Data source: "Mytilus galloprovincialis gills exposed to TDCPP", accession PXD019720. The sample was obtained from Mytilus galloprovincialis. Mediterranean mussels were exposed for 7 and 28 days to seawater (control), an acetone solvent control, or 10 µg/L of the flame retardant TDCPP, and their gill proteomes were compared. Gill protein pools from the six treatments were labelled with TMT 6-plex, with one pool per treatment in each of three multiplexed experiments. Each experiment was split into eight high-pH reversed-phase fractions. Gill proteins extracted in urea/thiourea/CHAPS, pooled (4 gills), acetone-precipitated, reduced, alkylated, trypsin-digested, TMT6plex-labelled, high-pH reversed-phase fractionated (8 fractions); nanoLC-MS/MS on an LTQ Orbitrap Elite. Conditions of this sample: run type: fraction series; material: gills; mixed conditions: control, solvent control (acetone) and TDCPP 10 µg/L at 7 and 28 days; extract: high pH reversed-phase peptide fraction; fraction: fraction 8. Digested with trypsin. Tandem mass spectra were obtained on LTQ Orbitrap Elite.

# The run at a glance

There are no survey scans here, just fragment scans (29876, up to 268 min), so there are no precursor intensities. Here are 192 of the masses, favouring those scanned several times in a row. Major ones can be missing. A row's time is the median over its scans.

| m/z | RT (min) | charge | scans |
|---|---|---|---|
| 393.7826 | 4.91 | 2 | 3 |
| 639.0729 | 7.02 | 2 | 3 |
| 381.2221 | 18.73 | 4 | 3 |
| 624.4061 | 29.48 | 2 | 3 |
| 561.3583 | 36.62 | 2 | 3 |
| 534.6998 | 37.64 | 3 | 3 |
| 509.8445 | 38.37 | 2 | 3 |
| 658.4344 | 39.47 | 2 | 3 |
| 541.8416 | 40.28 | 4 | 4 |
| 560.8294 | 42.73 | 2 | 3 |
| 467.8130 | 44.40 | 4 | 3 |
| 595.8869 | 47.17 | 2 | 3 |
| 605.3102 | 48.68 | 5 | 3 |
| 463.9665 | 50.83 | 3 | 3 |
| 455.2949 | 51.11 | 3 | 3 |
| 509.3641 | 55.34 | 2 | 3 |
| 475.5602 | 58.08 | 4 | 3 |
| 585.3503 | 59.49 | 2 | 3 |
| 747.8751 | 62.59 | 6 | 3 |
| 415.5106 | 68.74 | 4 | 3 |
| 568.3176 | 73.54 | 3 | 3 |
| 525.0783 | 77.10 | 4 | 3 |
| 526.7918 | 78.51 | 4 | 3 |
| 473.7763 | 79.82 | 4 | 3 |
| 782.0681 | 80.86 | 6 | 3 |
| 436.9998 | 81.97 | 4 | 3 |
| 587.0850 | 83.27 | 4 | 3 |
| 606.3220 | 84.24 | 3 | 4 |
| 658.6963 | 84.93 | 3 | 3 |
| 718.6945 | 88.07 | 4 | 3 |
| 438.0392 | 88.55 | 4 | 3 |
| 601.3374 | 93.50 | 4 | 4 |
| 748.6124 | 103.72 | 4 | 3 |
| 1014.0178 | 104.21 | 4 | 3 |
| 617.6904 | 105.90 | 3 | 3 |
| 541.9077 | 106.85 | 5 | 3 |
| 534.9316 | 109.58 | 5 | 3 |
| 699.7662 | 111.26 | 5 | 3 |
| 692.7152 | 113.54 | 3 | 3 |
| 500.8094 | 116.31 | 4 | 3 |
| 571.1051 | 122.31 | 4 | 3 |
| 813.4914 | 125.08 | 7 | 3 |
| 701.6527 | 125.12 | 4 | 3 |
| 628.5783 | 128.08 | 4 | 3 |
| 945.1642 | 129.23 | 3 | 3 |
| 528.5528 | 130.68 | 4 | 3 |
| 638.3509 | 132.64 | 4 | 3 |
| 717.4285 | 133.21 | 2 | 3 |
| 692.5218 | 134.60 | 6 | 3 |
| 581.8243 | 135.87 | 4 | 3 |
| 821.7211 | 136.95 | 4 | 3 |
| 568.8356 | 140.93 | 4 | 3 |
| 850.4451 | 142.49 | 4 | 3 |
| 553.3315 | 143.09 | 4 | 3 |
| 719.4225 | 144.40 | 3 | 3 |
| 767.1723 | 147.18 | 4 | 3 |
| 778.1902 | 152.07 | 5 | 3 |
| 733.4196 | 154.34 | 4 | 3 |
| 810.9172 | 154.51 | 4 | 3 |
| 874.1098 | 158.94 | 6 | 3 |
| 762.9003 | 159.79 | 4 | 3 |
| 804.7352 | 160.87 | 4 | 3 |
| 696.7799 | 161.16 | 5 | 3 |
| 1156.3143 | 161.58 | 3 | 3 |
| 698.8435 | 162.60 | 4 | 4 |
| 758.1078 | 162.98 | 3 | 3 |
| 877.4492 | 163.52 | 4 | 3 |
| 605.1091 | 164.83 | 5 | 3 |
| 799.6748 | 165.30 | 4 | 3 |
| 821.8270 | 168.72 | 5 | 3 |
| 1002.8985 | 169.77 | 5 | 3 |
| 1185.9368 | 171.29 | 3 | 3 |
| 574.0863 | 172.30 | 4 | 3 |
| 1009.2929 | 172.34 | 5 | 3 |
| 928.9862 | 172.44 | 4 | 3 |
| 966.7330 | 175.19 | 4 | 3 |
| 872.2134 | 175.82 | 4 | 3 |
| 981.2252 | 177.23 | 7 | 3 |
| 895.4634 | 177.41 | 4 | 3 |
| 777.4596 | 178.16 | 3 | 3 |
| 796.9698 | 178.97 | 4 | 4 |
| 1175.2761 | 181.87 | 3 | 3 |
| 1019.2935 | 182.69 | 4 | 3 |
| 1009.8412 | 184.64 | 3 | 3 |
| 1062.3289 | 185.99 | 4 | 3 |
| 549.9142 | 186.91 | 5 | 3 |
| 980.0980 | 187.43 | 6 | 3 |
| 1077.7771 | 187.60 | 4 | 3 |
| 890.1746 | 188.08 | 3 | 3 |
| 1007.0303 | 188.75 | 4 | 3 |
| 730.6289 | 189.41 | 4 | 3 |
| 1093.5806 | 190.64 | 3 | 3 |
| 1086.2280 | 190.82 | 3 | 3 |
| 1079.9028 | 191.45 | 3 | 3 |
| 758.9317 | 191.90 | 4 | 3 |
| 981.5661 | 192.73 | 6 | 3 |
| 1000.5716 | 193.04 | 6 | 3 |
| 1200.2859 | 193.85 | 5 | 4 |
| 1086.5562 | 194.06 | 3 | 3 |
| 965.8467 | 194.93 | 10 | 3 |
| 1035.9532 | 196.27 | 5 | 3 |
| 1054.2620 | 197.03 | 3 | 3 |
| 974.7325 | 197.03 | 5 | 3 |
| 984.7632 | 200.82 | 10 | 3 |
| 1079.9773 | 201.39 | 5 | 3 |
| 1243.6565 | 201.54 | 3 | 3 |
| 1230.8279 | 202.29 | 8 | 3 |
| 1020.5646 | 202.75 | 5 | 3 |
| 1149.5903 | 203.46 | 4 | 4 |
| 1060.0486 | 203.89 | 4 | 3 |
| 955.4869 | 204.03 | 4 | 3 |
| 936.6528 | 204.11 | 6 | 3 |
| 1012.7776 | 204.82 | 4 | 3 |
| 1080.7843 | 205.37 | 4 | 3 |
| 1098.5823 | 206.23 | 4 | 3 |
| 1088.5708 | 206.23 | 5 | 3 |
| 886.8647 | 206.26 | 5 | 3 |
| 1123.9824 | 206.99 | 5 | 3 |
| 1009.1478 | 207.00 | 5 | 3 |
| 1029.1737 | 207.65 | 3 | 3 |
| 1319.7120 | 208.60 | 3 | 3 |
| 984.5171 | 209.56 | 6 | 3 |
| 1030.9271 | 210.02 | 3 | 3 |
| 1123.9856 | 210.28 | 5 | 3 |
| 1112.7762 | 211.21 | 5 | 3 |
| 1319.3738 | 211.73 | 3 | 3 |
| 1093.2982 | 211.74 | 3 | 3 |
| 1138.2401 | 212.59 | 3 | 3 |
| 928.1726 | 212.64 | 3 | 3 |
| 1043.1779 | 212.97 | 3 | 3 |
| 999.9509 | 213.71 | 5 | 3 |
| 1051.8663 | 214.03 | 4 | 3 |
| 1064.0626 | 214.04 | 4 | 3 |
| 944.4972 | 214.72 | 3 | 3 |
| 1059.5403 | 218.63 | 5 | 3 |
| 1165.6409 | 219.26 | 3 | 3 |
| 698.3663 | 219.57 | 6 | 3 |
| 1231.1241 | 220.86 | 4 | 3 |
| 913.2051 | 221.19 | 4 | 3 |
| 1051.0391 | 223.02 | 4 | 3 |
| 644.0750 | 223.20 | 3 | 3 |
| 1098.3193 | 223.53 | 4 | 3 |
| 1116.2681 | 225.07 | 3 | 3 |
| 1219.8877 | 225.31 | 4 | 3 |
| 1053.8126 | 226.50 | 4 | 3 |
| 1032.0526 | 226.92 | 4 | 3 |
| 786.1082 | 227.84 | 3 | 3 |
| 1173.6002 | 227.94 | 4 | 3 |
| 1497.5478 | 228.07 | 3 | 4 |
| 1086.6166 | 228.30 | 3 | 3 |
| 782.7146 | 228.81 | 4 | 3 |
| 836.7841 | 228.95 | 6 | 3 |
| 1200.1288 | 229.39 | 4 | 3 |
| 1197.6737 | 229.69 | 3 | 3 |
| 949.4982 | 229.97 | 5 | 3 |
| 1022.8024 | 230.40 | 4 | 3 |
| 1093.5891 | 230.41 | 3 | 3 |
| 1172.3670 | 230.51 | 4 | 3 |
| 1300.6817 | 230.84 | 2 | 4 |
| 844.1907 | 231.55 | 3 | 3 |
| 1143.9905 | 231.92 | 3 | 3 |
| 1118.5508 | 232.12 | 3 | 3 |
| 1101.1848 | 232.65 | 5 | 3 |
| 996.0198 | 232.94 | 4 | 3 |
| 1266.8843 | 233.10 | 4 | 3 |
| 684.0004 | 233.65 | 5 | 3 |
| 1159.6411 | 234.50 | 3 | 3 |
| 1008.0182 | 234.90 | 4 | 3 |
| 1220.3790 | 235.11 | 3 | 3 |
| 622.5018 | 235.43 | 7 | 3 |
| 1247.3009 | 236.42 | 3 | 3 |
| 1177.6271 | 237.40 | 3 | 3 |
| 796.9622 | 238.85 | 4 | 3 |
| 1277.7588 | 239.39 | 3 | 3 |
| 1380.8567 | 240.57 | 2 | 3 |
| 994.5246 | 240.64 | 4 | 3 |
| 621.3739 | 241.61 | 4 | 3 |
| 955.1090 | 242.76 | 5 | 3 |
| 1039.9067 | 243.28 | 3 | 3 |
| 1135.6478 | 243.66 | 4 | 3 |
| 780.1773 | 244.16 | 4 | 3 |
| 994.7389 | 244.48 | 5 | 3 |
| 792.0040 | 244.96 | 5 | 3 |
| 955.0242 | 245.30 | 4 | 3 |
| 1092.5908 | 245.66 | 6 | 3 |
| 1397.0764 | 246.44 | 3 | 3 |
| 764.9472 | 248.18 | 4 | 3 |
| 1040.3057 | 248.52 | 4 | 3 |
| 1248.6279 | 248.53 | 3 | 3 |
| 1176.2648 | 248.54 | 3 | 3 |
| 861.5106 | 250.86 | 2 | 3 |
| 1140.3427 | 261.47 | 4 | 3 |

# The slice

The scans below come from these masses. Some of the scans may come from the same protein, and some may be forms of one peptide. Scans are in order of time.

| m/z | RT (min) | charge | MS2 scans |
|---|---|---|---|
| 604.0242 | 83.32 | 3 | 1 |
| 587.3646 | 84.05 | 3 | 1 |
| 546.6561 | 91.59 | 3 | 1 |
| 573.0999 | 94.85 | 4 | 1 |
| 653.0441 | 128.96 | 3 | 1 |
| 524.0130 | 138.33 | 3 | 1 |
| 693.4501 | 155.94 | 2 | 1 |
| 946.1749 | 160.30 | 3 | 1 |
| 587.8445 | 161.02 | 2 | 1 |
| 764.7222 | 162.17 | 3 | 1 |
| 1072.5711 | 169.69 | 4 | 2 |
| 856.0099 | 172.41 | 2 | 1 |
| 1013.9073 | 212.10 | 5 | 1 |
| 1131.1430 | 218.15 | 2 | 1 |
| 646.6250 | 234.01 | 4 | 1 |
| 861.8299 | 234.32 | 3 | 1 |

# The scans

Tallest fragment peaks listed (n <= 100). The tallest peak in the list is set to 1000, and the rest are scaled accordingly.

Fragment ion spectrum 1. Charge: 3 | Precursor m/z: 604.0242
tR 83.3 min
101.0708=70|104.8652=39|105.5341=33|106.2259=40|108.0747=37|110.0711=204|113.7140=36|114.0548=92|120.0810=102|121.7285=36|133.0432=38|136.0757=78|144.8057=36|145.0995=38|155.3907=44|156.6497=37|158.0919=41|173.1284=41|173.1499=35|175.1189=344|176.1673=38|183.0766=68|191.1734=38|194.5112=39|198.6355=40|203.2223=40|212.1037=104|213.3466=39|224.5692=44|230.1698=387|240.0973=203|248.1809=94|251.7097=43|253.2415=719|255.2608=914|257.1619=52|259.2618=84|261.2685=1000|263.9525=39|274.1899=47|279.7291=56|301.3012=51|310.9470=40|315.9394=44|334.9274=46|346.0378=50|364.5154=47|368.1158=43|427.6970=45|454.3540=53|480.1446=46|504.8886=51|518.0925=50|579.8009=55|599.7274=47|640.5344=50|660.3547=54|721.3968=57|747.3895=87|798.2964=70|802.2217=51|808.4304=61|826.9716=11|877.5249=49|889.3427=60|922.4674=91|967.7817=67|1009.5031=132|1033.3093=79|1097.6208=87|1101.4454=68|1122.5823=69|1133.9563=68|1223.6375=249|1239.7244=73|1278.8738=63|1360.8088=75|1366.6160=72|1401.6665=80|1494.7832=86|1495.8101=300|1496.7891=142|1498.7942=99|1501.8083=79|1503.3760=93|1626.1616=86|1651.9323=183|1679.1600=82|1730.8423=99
Peaks accounted for: 175.1189 -> y1 +R, 274.1899 -> y2 +V, 721.3968 -> y6, 808.4304 -> y7 +S, 922.4674 -> y8 +N, 1009.5031 -> y9 +S, 1122.5823 -> y10 +L, 1223.6375 -> y11 +T, 158.0919 -> y1-NH3, 257.1619 -> y2-NH3, 120.0810 -> immonium F, 230.1698 -> cleaved tag
Sequence: (tmt)-K(tmt)TLSNSNSFVVR [good]

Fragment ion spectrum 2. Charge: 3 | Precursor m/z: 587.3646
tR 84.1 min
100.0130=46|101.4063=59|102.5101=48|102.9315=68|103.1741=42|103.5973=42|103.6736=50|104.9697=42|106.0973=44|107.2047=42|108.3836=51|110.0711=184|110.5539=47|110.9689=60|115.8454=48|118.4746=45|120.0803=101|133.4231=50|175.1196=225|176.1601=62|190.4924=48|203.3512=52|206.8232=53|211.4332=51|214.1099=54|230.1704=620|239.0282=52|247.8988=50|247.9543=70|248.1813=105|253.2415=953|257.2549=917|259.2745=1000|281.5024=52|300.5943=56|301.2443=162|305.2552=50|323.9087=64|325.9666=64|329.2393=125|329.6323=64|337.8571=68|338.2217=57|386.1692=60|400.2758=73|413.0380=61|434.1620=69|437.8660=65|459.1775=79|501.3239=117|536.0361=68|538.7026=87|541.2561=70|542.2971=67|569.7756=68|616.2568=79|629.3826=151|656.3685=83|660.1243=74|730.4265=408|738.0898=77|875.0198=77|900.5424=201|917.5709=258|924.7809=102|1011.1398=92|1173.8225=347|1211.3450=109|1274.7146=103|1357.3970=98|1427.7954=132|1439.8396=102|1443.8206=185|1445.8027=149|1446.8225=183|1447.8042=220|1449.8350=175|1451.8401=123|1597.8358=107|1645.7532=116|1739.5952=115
Peaks accounted for: 175.1196 -> y1 +R, 917.5709 -> y6, 329.2393 -> b1 +(tmt)-V, 400.2758 -> b2 +A, 501.3239 -> b3 +T, 629.3826 -> b4 +Q, 730.4265 -> b5 +T, 900.5424 -> y6-NH3, 301.2443 -> a1, 230.1704 -> cleaved tag
Sequence: (tmt)-VATQTISQGLK(tmt)R [firm]

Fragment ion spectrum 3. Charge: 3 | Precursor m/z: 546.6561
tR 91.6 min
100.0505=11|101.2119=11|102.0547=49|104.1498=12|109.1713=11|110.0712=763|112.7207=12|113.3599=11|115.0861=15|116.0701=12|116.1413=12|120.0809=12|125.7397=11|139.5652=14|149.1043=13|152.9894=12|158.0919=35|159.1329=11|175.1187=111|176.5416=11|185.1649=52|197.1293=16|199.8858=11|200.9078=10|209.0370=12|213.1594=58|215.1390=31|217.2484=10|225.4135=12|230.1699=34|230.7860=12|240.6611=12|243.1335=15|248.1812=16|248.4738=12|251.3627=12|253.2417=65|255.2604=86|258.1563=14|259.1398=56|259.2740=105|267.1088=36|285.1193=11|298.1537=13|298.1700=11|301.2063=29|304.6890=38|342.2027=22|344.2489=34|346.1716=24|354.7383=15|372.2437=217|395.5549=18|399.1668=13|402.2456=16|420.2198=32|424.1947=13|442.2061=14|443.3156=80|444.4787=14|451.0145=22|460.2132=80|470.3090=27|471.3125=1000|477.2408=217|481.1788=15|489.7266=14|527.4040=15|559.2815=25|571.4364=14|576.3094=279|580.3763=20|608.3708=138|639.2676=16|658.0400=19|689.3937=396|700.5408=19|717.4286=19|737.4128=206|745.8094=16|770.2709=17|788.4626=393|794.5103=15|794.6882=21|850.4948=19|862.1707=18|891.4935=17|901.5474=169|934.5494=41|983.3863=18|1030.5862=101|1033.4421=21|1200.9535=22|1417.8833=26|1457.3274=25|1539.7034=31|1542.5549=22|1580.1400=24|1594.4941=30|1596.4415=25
Peaks accounted for: 175.1187 -> y1 +R, 420.2198 -> y4 +GST, 477.2408 -> y5 +G, 576.3094 -> y6 +V, 689.3937 -> y7 +L, 788.4626 -> y8 +V, 901.5474 -> y9 +I, 1030.5862 -> y10 +E, 301.2063 -> b1 +(tmt)-A, 372.2437 -> b2 +A, 471.3125 -> b3 +V, 608.3708 -> b4 +H, 304.6890 -> b4++, 737.4128 -> b5 +E, 850.4948 -> b6 +I, 158.0919 -> y1-NH3, 258.1563 -> y2-H2O, 259.1398 -> y2-NH3, 346.1716 -> y3-NH3, 460.2132 -> y5-NH3, 559.2815 -> y6-NH3, 344.2489 -> a2, 443.3156 -> a3, 580.3763 -> a4, 185.1649 -> int IV-CO, 213.1594 -> int IV, 215.1390 -> int EI-CO, 243.1335 -> int EI, 267.1088 -> int HE, 342.2027 -> int EIV, 102.0547 -> immonium E, 110.0712 -> immonium H, 230.1699 -> cleaved tag
Sequence: (tmt)-AAVHEIVLVGGSTR [firm]

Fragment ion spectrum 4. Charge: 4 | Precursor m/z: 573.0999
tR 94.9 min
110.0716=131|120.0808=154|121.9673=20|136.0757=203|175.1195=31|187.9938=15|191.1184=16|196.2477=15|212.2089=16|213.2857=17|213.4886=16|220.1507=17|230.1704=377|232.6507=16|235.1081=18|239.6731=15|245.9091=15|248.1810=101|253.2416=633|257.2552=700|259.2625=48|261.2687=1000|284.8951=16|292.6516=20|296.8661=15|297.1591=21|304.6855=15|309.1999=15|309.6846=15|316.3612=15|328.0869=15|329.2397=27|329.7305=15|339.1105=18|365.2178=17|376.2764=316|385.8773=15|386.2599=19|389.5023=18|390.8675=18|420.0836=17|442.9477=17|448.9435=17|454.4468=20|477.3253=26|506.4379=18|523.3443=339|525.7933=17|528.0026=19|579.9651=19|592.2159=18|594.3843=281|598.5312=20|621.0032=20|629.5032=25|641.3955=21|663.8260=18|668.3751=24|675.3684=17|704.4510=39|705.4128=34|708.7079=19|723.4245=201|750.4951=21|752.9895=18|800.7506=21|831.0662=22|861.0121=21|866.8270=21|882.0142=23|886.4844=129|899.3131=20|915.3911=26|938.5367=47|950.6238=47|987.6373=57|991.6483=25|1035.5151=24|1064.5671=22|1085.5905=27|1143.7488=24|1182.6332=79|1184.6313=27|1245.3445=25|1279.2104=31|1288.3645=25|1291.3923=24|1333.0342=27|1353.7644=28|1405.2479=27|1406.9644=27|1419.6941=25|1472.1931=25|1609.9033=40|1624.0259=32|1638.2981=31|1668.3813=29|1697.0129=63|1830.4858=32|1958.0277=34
Peaks accounted for: 376.2764 -> y1 +K(tmt), 523.3443 -> y2 +F, 594.3843 -> y3 +A, 723.4245 -> y4 +E, 886.4844 -> y5 +Y, 1085.5905 -> y8 +GAA, 1182.6332 -> y9 +P, 750.4951 -> b2 +(tmt)-YK(tmt), 705.4128 -> y4-H2O, 120.0808 -> immonium F, 136.0757 -> immonium Y, 230.1704 -> cleaved tag
Sequence: (tmt)-YK(tmt)K(tmt)PGAAYEAFK(tmt) [firm]

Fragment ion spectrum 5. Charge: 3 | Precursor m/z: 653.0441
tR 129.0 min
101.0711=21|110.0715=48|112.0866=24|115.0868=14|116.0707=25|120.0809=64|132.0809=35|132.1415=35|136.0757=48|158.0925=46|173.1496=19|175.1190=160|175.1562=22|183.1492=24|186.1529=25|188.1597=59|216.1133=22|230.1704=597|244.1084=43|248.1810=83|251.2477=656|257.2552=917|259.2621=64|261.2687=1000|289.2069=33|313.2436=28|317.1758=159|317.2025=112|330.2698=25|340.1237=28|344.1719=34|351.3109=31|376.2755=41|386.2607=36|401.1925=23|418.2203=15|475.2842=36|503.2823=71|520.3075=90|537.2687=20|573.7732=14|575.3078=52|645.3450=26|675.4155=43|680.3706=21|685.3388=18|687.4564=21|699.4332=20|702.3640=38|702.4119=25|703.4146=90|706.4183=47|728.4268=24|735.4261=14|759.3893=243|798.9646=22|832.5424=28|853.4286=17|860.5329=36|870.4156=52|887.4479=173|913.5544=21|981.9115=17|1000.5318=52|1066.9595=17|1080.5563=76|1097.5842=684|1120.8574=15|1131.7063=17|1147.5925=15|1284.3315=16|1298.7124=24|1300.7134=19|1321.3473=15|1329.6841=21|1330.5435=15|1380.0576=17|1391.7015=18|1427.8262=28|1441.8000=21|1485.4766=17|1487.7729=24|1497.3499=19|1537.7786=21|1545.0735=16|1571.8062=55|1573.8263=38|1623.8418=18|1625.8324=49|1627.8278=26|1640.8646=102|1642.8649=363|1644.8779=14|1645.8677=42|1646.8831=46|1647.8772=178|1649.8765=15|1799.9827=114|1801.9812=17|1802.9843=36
Peaks accounted for: 175.1190 -> y1 +R, 418.2203 -> y3 +GW, 645.3450 -> y6 +GGL, 702.3640 -> y7 +G, 759.3893 -> y8 +G, 887.4479 -> y9 +Q, 1000.5318 -> y10 +L, 1097.5842 -> y11 +P, 317.2025 -> b1 +(tmt)-S, 503.2823 -> b2 +W, 860.5329 -> b3 +K(tmt), 798.9646 -> b12++, 158.0925 -> y1-NH3, 344.1719 -> y2-NH3, 401.1925 -> y3-NH3, 685.3388 -> y7-NH3, 870.4156 -> y9-NH3, 1080.5563 -> y11-NH3, 289.2069 -> a1, 475.2842 -> a2, 832.5424 -> a3, 101.0711 -> immonium Q, 112.0866 -> immonium R-NH3, 230.1704 -> cleaved tag
Sequence: (tmt)-SWK(tmt)PLQGGGGLGWR [firm]

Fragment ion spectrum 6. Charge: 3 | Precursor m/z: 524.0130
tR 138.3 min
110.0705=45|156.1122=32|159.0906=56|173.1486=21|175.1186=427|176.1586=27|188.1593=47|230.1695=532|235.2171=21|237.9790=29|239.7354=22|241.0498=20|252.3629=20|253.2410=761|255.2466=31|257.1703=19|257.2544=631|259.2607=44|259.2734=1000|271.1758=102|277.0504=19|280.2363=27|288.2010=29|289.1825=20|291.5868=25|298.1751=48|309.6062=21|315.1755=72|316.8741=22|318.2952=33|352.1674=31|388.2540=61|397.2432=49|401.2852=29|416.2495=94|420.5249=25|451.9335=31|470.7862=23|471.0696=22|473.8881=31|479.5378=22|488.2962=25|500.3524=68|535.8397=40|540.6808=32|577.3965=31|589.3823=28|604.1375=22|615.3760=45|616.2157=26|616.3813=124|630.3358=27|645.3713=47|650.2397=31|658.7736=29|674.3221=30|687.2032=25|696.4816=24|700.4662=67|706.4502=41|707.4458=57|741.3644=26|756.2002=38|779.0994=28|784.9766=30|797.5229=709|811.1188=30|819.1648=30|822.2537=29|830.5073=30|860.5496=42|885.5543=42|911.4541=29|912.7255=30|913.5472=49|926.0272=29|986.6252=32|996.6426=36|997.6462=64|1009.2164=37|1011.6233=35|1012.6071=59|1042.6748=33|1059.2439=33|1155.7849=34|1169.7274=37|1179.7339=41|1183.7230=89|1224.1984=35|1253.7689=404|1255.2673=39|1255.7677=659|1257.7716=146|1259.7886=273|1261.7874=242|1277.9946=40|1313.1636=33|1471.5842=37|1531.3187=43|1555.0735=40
Peaks accounted for: 175.1186 -> y1 +R, 288.2010 -> y2 +L, 401.2852 -> y3 +I, 500.3524 -> y4 +V, 700.4662 -> y6 +SL, 797.5229 -> y7 +P, 416.2495 -> b1 +(tmt)-W, 535.8397 -> b5++, 1169.7274 -> b6 +V, 271.1758 -> y2-NH3, 470.7862 -> b4-NH3++, 388.2540 -> a1, 159.0906 -> immonium W, 230.1695 -> cleaved tag
Sequence: (tmt)-WK(tmt)PSLVILR [firm]

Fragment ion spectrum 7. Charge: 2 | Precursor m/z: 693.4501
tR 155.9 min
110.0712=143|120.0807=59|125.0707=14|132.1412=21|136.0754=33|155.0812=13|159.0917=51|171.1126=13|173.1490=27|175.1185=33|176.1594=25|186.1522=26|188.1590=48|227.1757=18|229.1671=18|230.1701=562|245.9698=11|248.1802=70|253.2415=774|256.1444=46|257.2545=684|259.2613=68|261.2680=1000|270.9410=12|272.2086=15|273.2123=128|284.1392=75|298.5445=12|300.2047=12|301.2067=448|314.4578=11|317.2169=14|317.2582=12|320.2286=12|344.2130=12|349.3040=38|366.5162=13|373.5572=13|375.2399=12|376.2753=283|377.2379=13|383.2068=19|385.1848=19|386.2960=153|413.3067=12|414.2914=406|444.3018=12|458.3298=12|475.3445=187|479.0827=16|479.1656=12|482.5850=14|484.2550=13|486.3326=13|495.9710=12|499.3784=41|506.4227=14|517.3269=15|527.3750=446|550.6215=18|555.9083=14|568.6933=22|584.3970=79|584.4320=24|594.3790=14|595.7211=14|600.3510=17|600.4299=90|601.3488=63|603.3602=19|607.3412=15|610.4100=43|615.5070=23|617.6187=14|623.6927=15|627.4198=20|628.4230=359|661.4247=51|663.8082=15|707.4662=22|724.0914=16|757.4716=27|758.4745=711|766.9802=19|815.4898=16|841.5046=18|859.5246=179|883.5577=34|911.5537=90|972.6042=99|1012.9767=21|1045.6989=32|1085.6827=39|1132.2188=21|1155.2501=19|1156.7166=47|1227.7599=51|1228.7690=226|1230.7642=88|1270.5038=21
Peaks accounted for: 376.2753 -> y1 +K(tmt), 475.3445 -> y2 +V, 661.4247 -> y3 +W, 758.4745 -> y4 +P, 859.5246 -> y5 +T, 972.6042 -> y6 +L, 1085.6827 -> y7 +I, 301.2067 -> b1 +(tmt)-A, 414.2914 -> b2 +I, 527.3750 -> b3 +L, 628.4230 -> b4 +T, 911.5537 -> b6 +PW, 841.5046 -> y5-H2O, 610.4100 -> b4-H2O, 707.4662 -> b5-H2O, 273.2123 -> a1, 386.2960 -> a2, 499.3784 -> a3, 600.4299 -> a4, 883.5577 -> a6, 227.1757 -> int IL, 256.1444 -> int PW-CO, 284.1392 -> int PW, 383.2068 -> int PWV, 385.1848 -> int TPW, 484.2550 -> int TPWV, 159.0917 -> immonium W, 230.1701 -> cleaved tag
Sequence: (tmt)-AILTPWVK(tmt) [firm]

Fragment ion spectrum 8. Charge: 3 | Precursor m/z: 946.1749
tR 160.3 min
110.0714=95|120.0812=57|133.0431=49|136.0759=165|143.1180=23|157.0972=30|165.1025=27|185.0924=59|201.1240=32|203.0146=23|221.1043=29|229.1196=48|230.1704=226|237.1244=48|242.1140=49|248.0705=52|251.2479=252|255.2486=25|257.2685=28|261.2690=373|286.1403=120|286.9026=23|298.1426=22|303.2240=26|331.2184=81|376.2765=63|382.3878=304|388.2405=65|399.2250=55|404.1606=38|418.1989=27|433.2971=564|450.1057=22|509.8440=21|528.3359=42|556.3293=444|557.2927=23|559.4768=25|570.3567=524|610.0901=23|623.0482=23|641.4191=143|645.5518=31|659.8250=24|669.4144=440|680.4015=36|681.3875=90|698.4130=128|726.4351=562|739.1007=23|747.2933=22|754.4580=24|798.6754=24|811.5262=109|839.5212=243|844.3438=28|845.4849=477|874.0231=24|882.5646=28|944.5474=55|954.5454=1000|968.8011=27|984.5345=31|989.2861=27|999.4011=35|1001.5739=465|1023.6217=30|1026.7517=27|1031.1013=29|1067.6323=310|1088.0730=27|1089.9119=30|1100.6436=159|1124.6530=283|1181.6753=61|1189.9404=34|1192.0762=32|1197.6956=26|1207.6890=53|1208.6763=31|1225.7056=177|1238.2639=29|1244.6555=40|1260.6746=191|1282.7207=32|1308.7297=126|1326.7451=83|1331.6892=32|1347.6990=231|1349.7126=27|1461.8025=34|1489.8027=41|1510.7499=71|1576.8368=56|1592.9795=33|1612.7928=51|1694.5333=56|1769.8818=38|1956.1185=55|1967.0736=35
Peaks accounted for: 376.2765 -> y1 +K(tmt), 433.2971 -> y2 +G, 570.3567 -> y3 +H, 698.4130 -> y4 +Q, 845.4849 -> y5 +F, 944.5474 -> y6 +V, 1001.5739 -> y7 +G, 1100.6436 -> y8 +V, 1260.6746 -> y9 +C(cam), 1347.6990 -> y10 +S, 1769.8818 -> y14, 331.2184 -> b1 +(tmt)-T, 388.2405 -> b2 +G, 556.3293 -> b4 +PA, 669.4144 -> b5 +I, 726.4351 -> b6 +G, 839.5212 -> b7 +I, 954.5454 -> b8 +D, 1067.6323 -> b9 +L, 1124.6530 -> b10 +G, 1225.7056 -> b11 +T, 1326.7451 -> b12 +T, 1489.8027 -> b13 +Y, 1576.8368 -> b14 +S, 680.4015 -> y4-H2O, 681.3875 -> y4-NH3, 1244.6555 -> y22-H2O++, 1207.6890 -> b11-H2O, 1308.7297 -> b12-H2O, 303.2240 -> a1, 528.3359 -> a4, 641.4191 -> a5, 811.5262 -> a7, 157.0972 -> int VG, 201.1240 -> int ID-CO, 229.1196 -> int ID, 248.0705 -> int SC(cam), 286.1403 -> int GID, 399.2250 -> int IGID, 404.1606 -> int SC(cam)VG, 110.0714 -> immonium H, 120.0812 -> immonium F, 133.0431 -> immonium C(cam), 136.0759 -> immonium Y, 230.1704 -> cleaved tag
Sequence: (tmt)-TGPAIGIDLGTTYSC(cam)VGVFQHGK(tmt) [firm]

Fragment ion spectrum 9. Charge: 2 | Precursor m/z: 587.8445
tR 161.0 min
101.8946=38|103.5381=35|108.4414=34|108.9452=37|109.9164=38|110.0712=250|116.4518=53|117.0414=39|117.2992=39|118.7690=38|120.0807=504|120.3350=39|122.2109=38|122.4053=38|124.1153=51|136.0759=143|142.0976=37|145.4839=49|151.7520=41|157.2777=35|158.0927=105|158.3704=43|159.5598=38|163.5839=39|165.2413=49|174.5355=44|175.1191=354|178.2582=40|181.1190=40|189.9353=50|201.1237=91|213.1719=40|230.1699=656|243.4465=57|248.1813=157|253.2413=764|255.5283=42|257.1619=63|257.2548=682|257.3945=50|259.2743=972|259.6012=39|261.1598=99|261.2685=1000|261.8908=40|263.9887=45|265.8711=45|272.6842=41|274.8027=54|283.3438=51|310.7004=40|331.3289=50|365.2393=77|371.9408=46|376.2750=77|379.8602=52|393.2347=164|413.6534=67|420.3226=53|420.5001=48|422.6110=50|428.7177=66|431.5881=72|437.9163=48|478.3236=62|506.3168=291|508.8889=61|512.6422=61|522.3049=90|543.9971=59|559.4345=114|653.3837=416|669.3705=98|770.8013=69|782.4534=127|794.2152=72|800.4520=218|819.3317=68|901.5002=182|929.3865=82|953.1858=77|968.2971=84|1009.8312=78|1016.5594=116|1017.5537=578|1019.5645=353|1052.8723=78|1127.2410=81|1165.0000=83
Peaks accounted for: 175.1191 -> y1 +R, 522.3049 -> y4 +FTV, 669.3705 -> y5 +F, 782.4534 -> y6 +L, 393.2347 -> b1 +(tmt)-Y, 506.3168 -> b2 +L, 653.3837 -> b3 +F, 800.4520 -> b4 +F, 901.5002 -> b5 +T, 158.0927 -> y1-NH3, 257.1619 -> y2-NH3, 365.2393 -> a1, 478.3236 -> a2, 120.0807 -> immonium F, 136.0759 -> immonium Y, 230.1699 -> cleaved tag
Sequence: (tmt)-YLFFTVR [good]

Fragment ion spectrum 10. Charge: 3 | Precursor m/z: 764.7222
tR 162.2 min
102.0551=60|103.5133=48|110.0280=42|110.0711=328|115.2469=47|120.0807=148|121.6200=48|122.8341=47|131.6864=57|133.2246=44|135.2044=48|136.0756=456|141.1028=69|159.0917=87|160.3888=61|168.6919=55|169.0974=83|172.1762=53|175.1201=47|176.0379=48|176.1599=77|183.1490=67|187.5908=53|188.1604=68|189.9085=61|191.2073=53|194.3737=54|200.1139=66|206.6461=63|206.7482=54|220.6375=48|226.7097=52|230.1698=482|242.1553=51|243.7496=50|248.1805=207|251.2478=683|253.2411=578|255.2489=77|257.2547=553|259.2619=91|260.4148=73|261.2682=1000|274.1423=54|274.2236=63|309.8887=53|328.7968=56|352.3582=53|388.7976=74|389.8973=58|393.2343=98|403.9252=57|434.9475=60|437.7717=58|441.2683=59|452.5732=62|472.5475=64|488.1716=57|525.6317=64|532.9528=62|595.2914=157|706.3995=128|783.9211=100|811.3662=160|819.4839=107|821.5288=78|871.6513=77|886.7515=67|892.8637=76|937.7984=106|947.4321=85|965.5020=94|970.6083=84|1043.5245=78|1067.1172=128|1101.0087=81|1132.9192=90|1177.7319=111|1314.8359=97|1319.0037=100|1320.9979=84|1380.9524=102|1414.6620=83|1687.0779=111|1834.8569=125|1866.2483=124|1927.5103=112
Peaks accounted for: no ion series assigned
Sequence: no reliable match

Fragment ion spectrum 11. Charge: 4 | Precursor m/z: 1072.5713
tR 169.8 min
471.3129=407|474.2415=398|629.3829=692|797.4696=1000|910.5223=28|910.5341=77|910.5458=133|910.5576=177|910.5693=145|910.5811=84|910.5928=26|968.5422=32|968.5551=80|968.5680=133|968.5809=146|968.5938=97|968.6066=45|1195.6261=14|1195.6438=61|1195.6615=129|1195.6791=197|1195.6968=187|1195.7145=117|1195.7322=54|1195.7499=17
Peaks accounted for: 474.2415 -> y4, 471.3129 -> b2 +(ac)-AK(tmt), 629.3829 -> b4 +TG, 797.4696 -> b6 +PA, 910.5576 -> b7 +I, 1195.6968 -> b10 +GID, 1195.6615 -> b30+++
Sequence: (ac)-AK(tmt)TGPAIGIDLGTTYSC(cam)VGVFQHGK(tmt)VEIIANDQGNR [tentative]

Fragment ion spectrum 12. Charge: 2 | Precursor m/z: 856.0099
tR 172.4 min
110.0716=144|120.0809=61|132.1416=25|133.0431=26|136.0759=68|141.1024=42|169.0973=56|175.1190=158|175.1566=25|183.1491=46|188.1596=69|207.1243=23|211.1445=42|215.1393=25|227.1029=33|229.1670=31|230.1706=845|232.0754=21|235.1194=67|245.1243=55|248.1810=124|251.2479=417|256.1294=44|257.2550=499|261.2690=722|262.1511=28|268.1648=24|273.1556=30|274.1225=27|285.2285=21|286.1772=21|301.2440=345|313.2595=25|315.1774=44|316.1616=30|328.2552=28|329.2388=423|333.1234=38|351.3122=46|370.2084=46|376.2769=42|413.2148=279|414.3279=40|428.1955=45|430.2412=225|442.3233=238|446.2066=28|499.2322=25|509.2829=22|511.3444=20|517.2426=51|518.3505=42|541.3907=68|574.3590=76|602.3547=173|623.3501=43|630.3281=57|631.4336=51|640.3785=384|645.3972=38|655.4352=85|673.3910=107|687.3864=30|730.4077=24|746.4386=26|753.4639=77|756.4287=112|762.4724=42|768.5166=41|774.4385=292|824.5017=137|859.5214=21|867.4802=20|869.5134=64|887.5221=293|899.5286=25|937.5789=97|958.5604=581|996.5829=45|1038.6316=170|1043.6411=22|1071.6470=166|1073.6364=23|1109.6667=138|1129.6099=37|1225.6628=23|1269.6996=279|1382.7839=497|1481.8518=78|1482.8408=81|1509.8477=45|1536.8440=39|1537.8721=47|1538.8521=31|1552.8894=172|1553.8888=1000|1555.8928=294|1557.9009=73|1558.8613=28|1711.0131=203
Peaks accounted for: 175.1190 -> y1 +R, 262.1511 -> y2 +S, 430.2412 -> y4 +PA, 640.3785 -> y6 +PI, 753.4639 -> y7 +I, 824.5017 -> y8 +A, 937.5789 -> y9 +L, 1038.6316 -> y10 +T, 1109.6667 -> y11 +A, 1269.6996 -> y12 +C(cam), 1382.7839 -> y13 +L, 329.2388 -> b1 +(tmt)-V, 442.3233 -> b2 +L, 602.3547 -> b3 +C(cam), 673.3910 -> b4 +A, 774.4385 -> b5 +T, 887.5221 -> b6 +L, 958.5604 -> b7 +A, 1071.6470 -> b8 +I, 245.1243 -> y2-NH3, 315.1774 -> y3-H2O, 316.1616 -> y3-NH3, 413.2148 -> y4-NH3, 623.3501 -> y6-NH3, 756.4287 -> b5-H2O, 869.5134 -> b6-H2O, 301.2440 -> a1, 414.3279 -> a2, 574.3590 -> a3, 645.3972 -> a4, 746.4386 -> a5, 1711.0131 -> parent, 141.1024 -> int PA-CO, 169.0973 -> int PA, 183.1491 -> int IP-CO, 211.1445 -> int IP, 215.1393 -> int TL, 232.0754 -> int C(cam)A, 256.1294 -> int PAS, 268.1648 -> int ATL-H2O, 274.1225 -> int LC(cam), 286.1772 -> int ATL, 333.1234 -> int C(cam)AT, 446.2066 -> int LC(cam)AT, 133.0431 -> immonium C(cam), 230.1706 -> cleaved tag
Sequence: (tmt)-VLC(cam)ATLAIPIPASR [firm]

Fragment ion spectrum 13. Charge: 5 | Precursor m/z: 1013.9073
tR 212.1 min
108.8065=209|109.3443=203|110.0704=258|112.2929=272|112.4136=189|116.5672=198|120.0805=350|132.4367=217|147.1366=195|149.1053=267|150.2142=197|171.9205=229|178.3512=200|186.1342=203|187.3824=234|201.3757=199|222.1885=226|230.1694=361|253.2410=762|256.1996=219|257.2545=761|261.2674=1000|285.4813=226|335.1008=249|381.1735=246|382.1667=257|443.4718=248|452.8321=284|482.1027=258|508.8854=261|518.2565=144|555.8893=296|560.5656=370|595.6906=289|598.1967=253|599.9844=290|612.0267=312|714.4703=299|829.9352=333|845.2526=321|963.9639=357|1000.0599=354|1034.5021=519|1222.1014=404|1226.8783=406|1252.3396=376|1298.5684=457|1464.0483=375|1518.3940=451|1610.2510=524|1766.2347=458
Peaks accounted for: no ion series assigned
Sequence: unassigned

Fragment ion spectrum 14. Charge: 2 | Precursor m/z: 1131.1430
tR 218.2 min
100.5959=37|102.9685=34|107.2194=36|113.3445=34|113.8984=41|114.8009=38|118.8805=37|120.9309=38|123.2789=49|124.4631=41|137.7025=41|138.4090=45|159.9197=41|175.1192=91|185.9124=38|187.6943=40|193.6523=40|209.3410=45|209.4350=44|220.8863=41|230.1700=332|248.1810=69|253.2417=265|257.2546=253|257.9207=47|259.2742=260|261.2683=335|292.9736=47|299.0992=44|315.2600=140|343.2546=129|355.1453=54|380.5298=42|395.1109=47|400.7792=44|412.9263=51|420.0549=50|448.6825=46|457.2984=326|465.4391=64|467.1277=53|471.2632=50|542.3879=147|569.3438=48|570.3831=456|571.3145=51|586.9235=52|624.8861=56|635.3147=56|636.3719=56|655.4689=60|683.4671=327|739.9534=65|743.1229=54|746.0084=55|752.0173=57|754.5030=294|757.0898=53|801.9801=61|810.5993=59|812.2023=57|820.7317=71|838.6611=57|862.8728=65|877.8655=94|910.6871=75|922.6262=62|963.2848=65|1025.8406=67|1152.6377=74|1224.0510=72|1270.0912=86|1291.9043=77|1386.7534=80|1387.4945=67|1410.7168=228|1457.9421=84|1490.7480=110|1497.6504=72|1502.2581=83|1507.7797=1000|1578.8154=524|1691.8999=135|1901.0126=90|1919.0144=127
Peaks accounted for: 175.1192 -> y1 +R, 1410.7168 -> y12, 1507.7797 -> y13 +P, 1578.8154 -> y14 +A, 1691.8999 -> y15 +I, 1919.0144 -> y17 +NL, 343.2546 -> b1 +(tmt)-I, 457.2984 -> b2 +N, 570.3831 -> b3 +L, 683.4671 -> b4 +I, 754.5030 -> b5 +A, 1490.7480 -> y13-NH3, 1901.0126 -> y17-H2O, 315.2600 -> a1, 542.3879 -> a3, 655.4689 -> a4, 471.2632 -> int PPLY, 230.1700 -> cleaved tag
Sequence: (tmt)-INLIAPPLYVMTTSTLER [good]

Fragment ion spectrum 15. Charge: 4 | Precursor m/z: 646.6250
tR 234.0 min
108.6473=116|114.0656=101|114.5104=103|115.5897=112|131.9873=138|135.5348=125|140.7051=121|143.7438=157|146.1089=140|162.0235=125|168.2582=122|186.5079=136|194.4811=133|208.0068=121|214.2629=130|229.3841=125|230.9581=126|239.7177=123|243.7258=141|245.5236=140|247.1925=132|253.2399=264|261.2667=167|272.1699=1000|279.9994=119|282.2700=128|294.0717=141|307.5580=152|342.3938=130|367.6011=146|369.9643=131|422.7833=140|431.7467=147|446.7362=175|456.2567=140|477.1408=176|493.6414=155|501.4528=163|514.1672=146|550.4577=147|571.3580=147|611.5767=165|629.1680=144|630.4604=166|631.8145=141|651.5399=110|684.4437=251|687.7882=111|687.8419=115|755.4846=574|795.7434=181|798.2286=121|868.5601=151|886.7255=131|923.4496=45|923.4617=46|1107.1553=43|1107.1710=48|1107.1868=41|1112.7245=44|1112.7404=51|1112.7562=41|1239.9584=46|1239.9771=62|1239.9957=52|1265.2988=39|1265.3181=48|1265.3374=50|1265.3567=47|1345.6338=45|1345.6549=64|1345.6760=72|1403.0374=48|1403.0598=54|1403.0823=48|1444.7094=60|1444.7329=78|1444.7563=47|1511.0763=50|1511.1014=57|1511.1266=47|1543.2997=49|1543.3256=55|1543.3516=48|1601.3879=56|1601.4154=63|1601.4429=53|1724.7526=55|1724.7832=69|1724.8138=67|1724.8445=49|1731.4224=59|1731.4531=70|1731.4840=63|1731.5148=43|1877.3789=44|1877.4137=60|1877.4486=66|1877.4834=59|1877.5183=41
Peaks accounted for: 272.1699 -> y2 +PR, 571.3580 -> b3 +(tmt)-EVL, 684.4437 -> b4 +L, 755.4846 -> b5 +A, 868.5601 -> b6 +L
Sequence: (tmt)-EVLLALVSLLSENK(tmt)DNDPR [good]

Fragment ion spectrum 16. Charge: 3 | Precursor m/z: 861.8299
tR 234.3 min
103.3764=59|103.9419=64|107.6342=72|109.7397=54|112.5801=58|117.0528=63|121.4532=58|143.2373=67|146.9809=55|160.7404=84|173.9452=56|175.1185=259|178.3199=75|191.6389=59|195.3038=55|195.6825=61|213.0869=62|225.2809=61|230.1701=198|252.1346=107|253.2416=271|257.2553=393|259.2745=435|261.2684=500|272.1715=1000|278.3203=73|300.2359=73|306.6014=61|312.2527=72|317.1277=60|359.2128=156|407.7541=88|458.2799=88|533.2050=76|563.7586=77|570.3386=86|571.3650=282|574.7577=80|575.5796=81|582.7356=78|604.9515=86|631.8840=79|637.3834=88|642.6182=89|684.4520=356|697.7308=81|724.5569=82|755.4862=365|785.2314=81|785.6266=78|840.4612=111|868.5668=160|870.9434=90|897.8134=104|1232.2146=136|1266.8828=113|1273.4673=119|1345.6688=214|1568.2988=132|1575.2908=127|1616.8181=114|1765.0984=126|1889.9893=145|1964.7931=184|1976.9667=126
Same neutral mass as scan 15, in a different charge state and at about the same time. Shared peaks include that scan's b3, b4, b5, b6 and y2.
Peaks accounted for: 175.1185 -> y1 +R, 272.1715 -> y2 +P, 359.2128 -> b1 +(tmt)-E, 458.2799 -> b2 +V, 571.3650 -> b3 +L, 684.4520 -> b4 +L, 755.4862 -> b5 +A, 868.5668 -> b6 +L, 230.1701 -> cleaved tag
Sequence: (tmt)-EVLLALVSLLSENK(tmt)DNDPR [firm]

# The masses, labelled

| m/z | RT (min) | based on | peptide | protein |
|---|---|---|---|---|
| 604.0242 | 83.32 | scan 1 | (tmt)-K(tmt)TLSNSNSFVVR | Uncharacterized protein (A0A8B6HIH3) |
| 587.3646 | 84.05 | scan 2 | (tmt)-VATQTISQGLK(tmt)R | NADH dehydrogenase [ubiquinone] 1 alpha subcomplex subunit 6 (A0A8B6HE36) |
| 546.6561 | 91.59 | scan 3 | (tmt)-AAVHEIVLVGGSTR | Heat shock 70kDa protein 1/8 (A0A8B6E734) |
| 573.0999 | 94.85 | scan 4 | (tmt)-YK(tmt)K(tmt)PGAAYEAFK(tmt) | Eukaryotic translation initiation factor 2 subunit 1 (A0A8B6DKW8) |
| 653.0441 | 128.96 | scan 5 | (tmt)-SWK(tmt)PLQGGGGLGWR | Eukaryotic translation initiation factor 3 subunit A (A0A8B6EYI6) |
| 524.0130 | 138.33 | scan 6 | (tmt)-WK(tmt)PSLVILR | Arp2/3 complex 41 kDa subunit (A0A8B6FA18) |
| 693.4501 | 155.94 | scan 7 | (tmt)-AILTPWVK(tmt) | Eukaryotic translation initiation factor 3 subunit A (A0A8B6EYI6) |
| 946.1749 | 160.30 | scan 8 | (tmt)-TGPAIGIDLGTTYSC(cam)VGVFQHGK(tmt) | Heat shock 70kDa protein 1/8 (A0A8B6E734) |
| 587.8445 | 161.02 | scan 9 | (tmt)-YLFFTVR | Uncharacterized protein (A0A8B6HIH3) |
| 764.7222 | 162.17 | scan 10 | unknown | - |
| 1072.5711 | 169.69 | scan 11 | (ac)-AK(tmt)TGPAIGIDLGTTYSC(cam)VGVFQHGK(tmt)VEIIANDQGNR (uncertain) | Heat shock 70kDa protein 1/8 (A0A8B6E734), if the peptide is right |
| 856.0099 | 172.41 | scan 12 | (tmt)-VLC(cam)ATLAIPIPASR | Eukaryotic translation initiation factor 3 subunit A (A0A8B6EYI6) |
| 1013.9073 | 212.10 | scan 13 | unknown | - |
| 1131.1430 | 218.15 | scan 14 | (tmt)-INLIAPPLYVMTTSTLER | Eukaryotic translation initiation factor 2 subunit 1 (A0A8B6DKW8) |
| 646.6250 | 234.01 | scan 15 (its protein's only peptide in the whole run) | (tmt)-EVLLALVSLLSENK(tmt)DNDPR | Carboxypeptidase E (A0A8B6EQP5) (rests on one peptide) |
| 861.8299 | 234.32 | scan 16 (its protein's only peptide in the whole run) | (tmt)-EVLLALVSLLSENK(tmt)DNDPR | Carboxypeptidase E (A0A8B6EQP5) (rests on one peptide) |

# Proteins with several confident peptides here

- Scans 1 and 9: 2 peptides of Uncharacterized protein (MGAL_10B068436, A0A8B6HIH3). These scans cover residues 309-320 and 750-756 of its 2667 residues.
- Scans 3 and 8: 2 peptides of Heat shock 70kDa protein 1/8 (MGAL_10B072421, A0A8B6E734). These scans cover residues 4-26 and 330-343 of its 654 residues. Scan 11 may belong here too.
- Scans 4 and 14: 2 peptides of Eukaryotic translation initiation factor 2 subunit 1 (MGAL_10B055447, A0A8B6DKW8). These scans cover residues 141-152 and 244-261 of its 346 residues.
- Scans 5, 7 and 12: 3 peptides of Eukaryotic translation initiation factor 3 subunit A (MGAL_10B047468, A0A8B6EYI6). These scans cover residues 144-151, 322-335 and 888-901 of its 921 residues.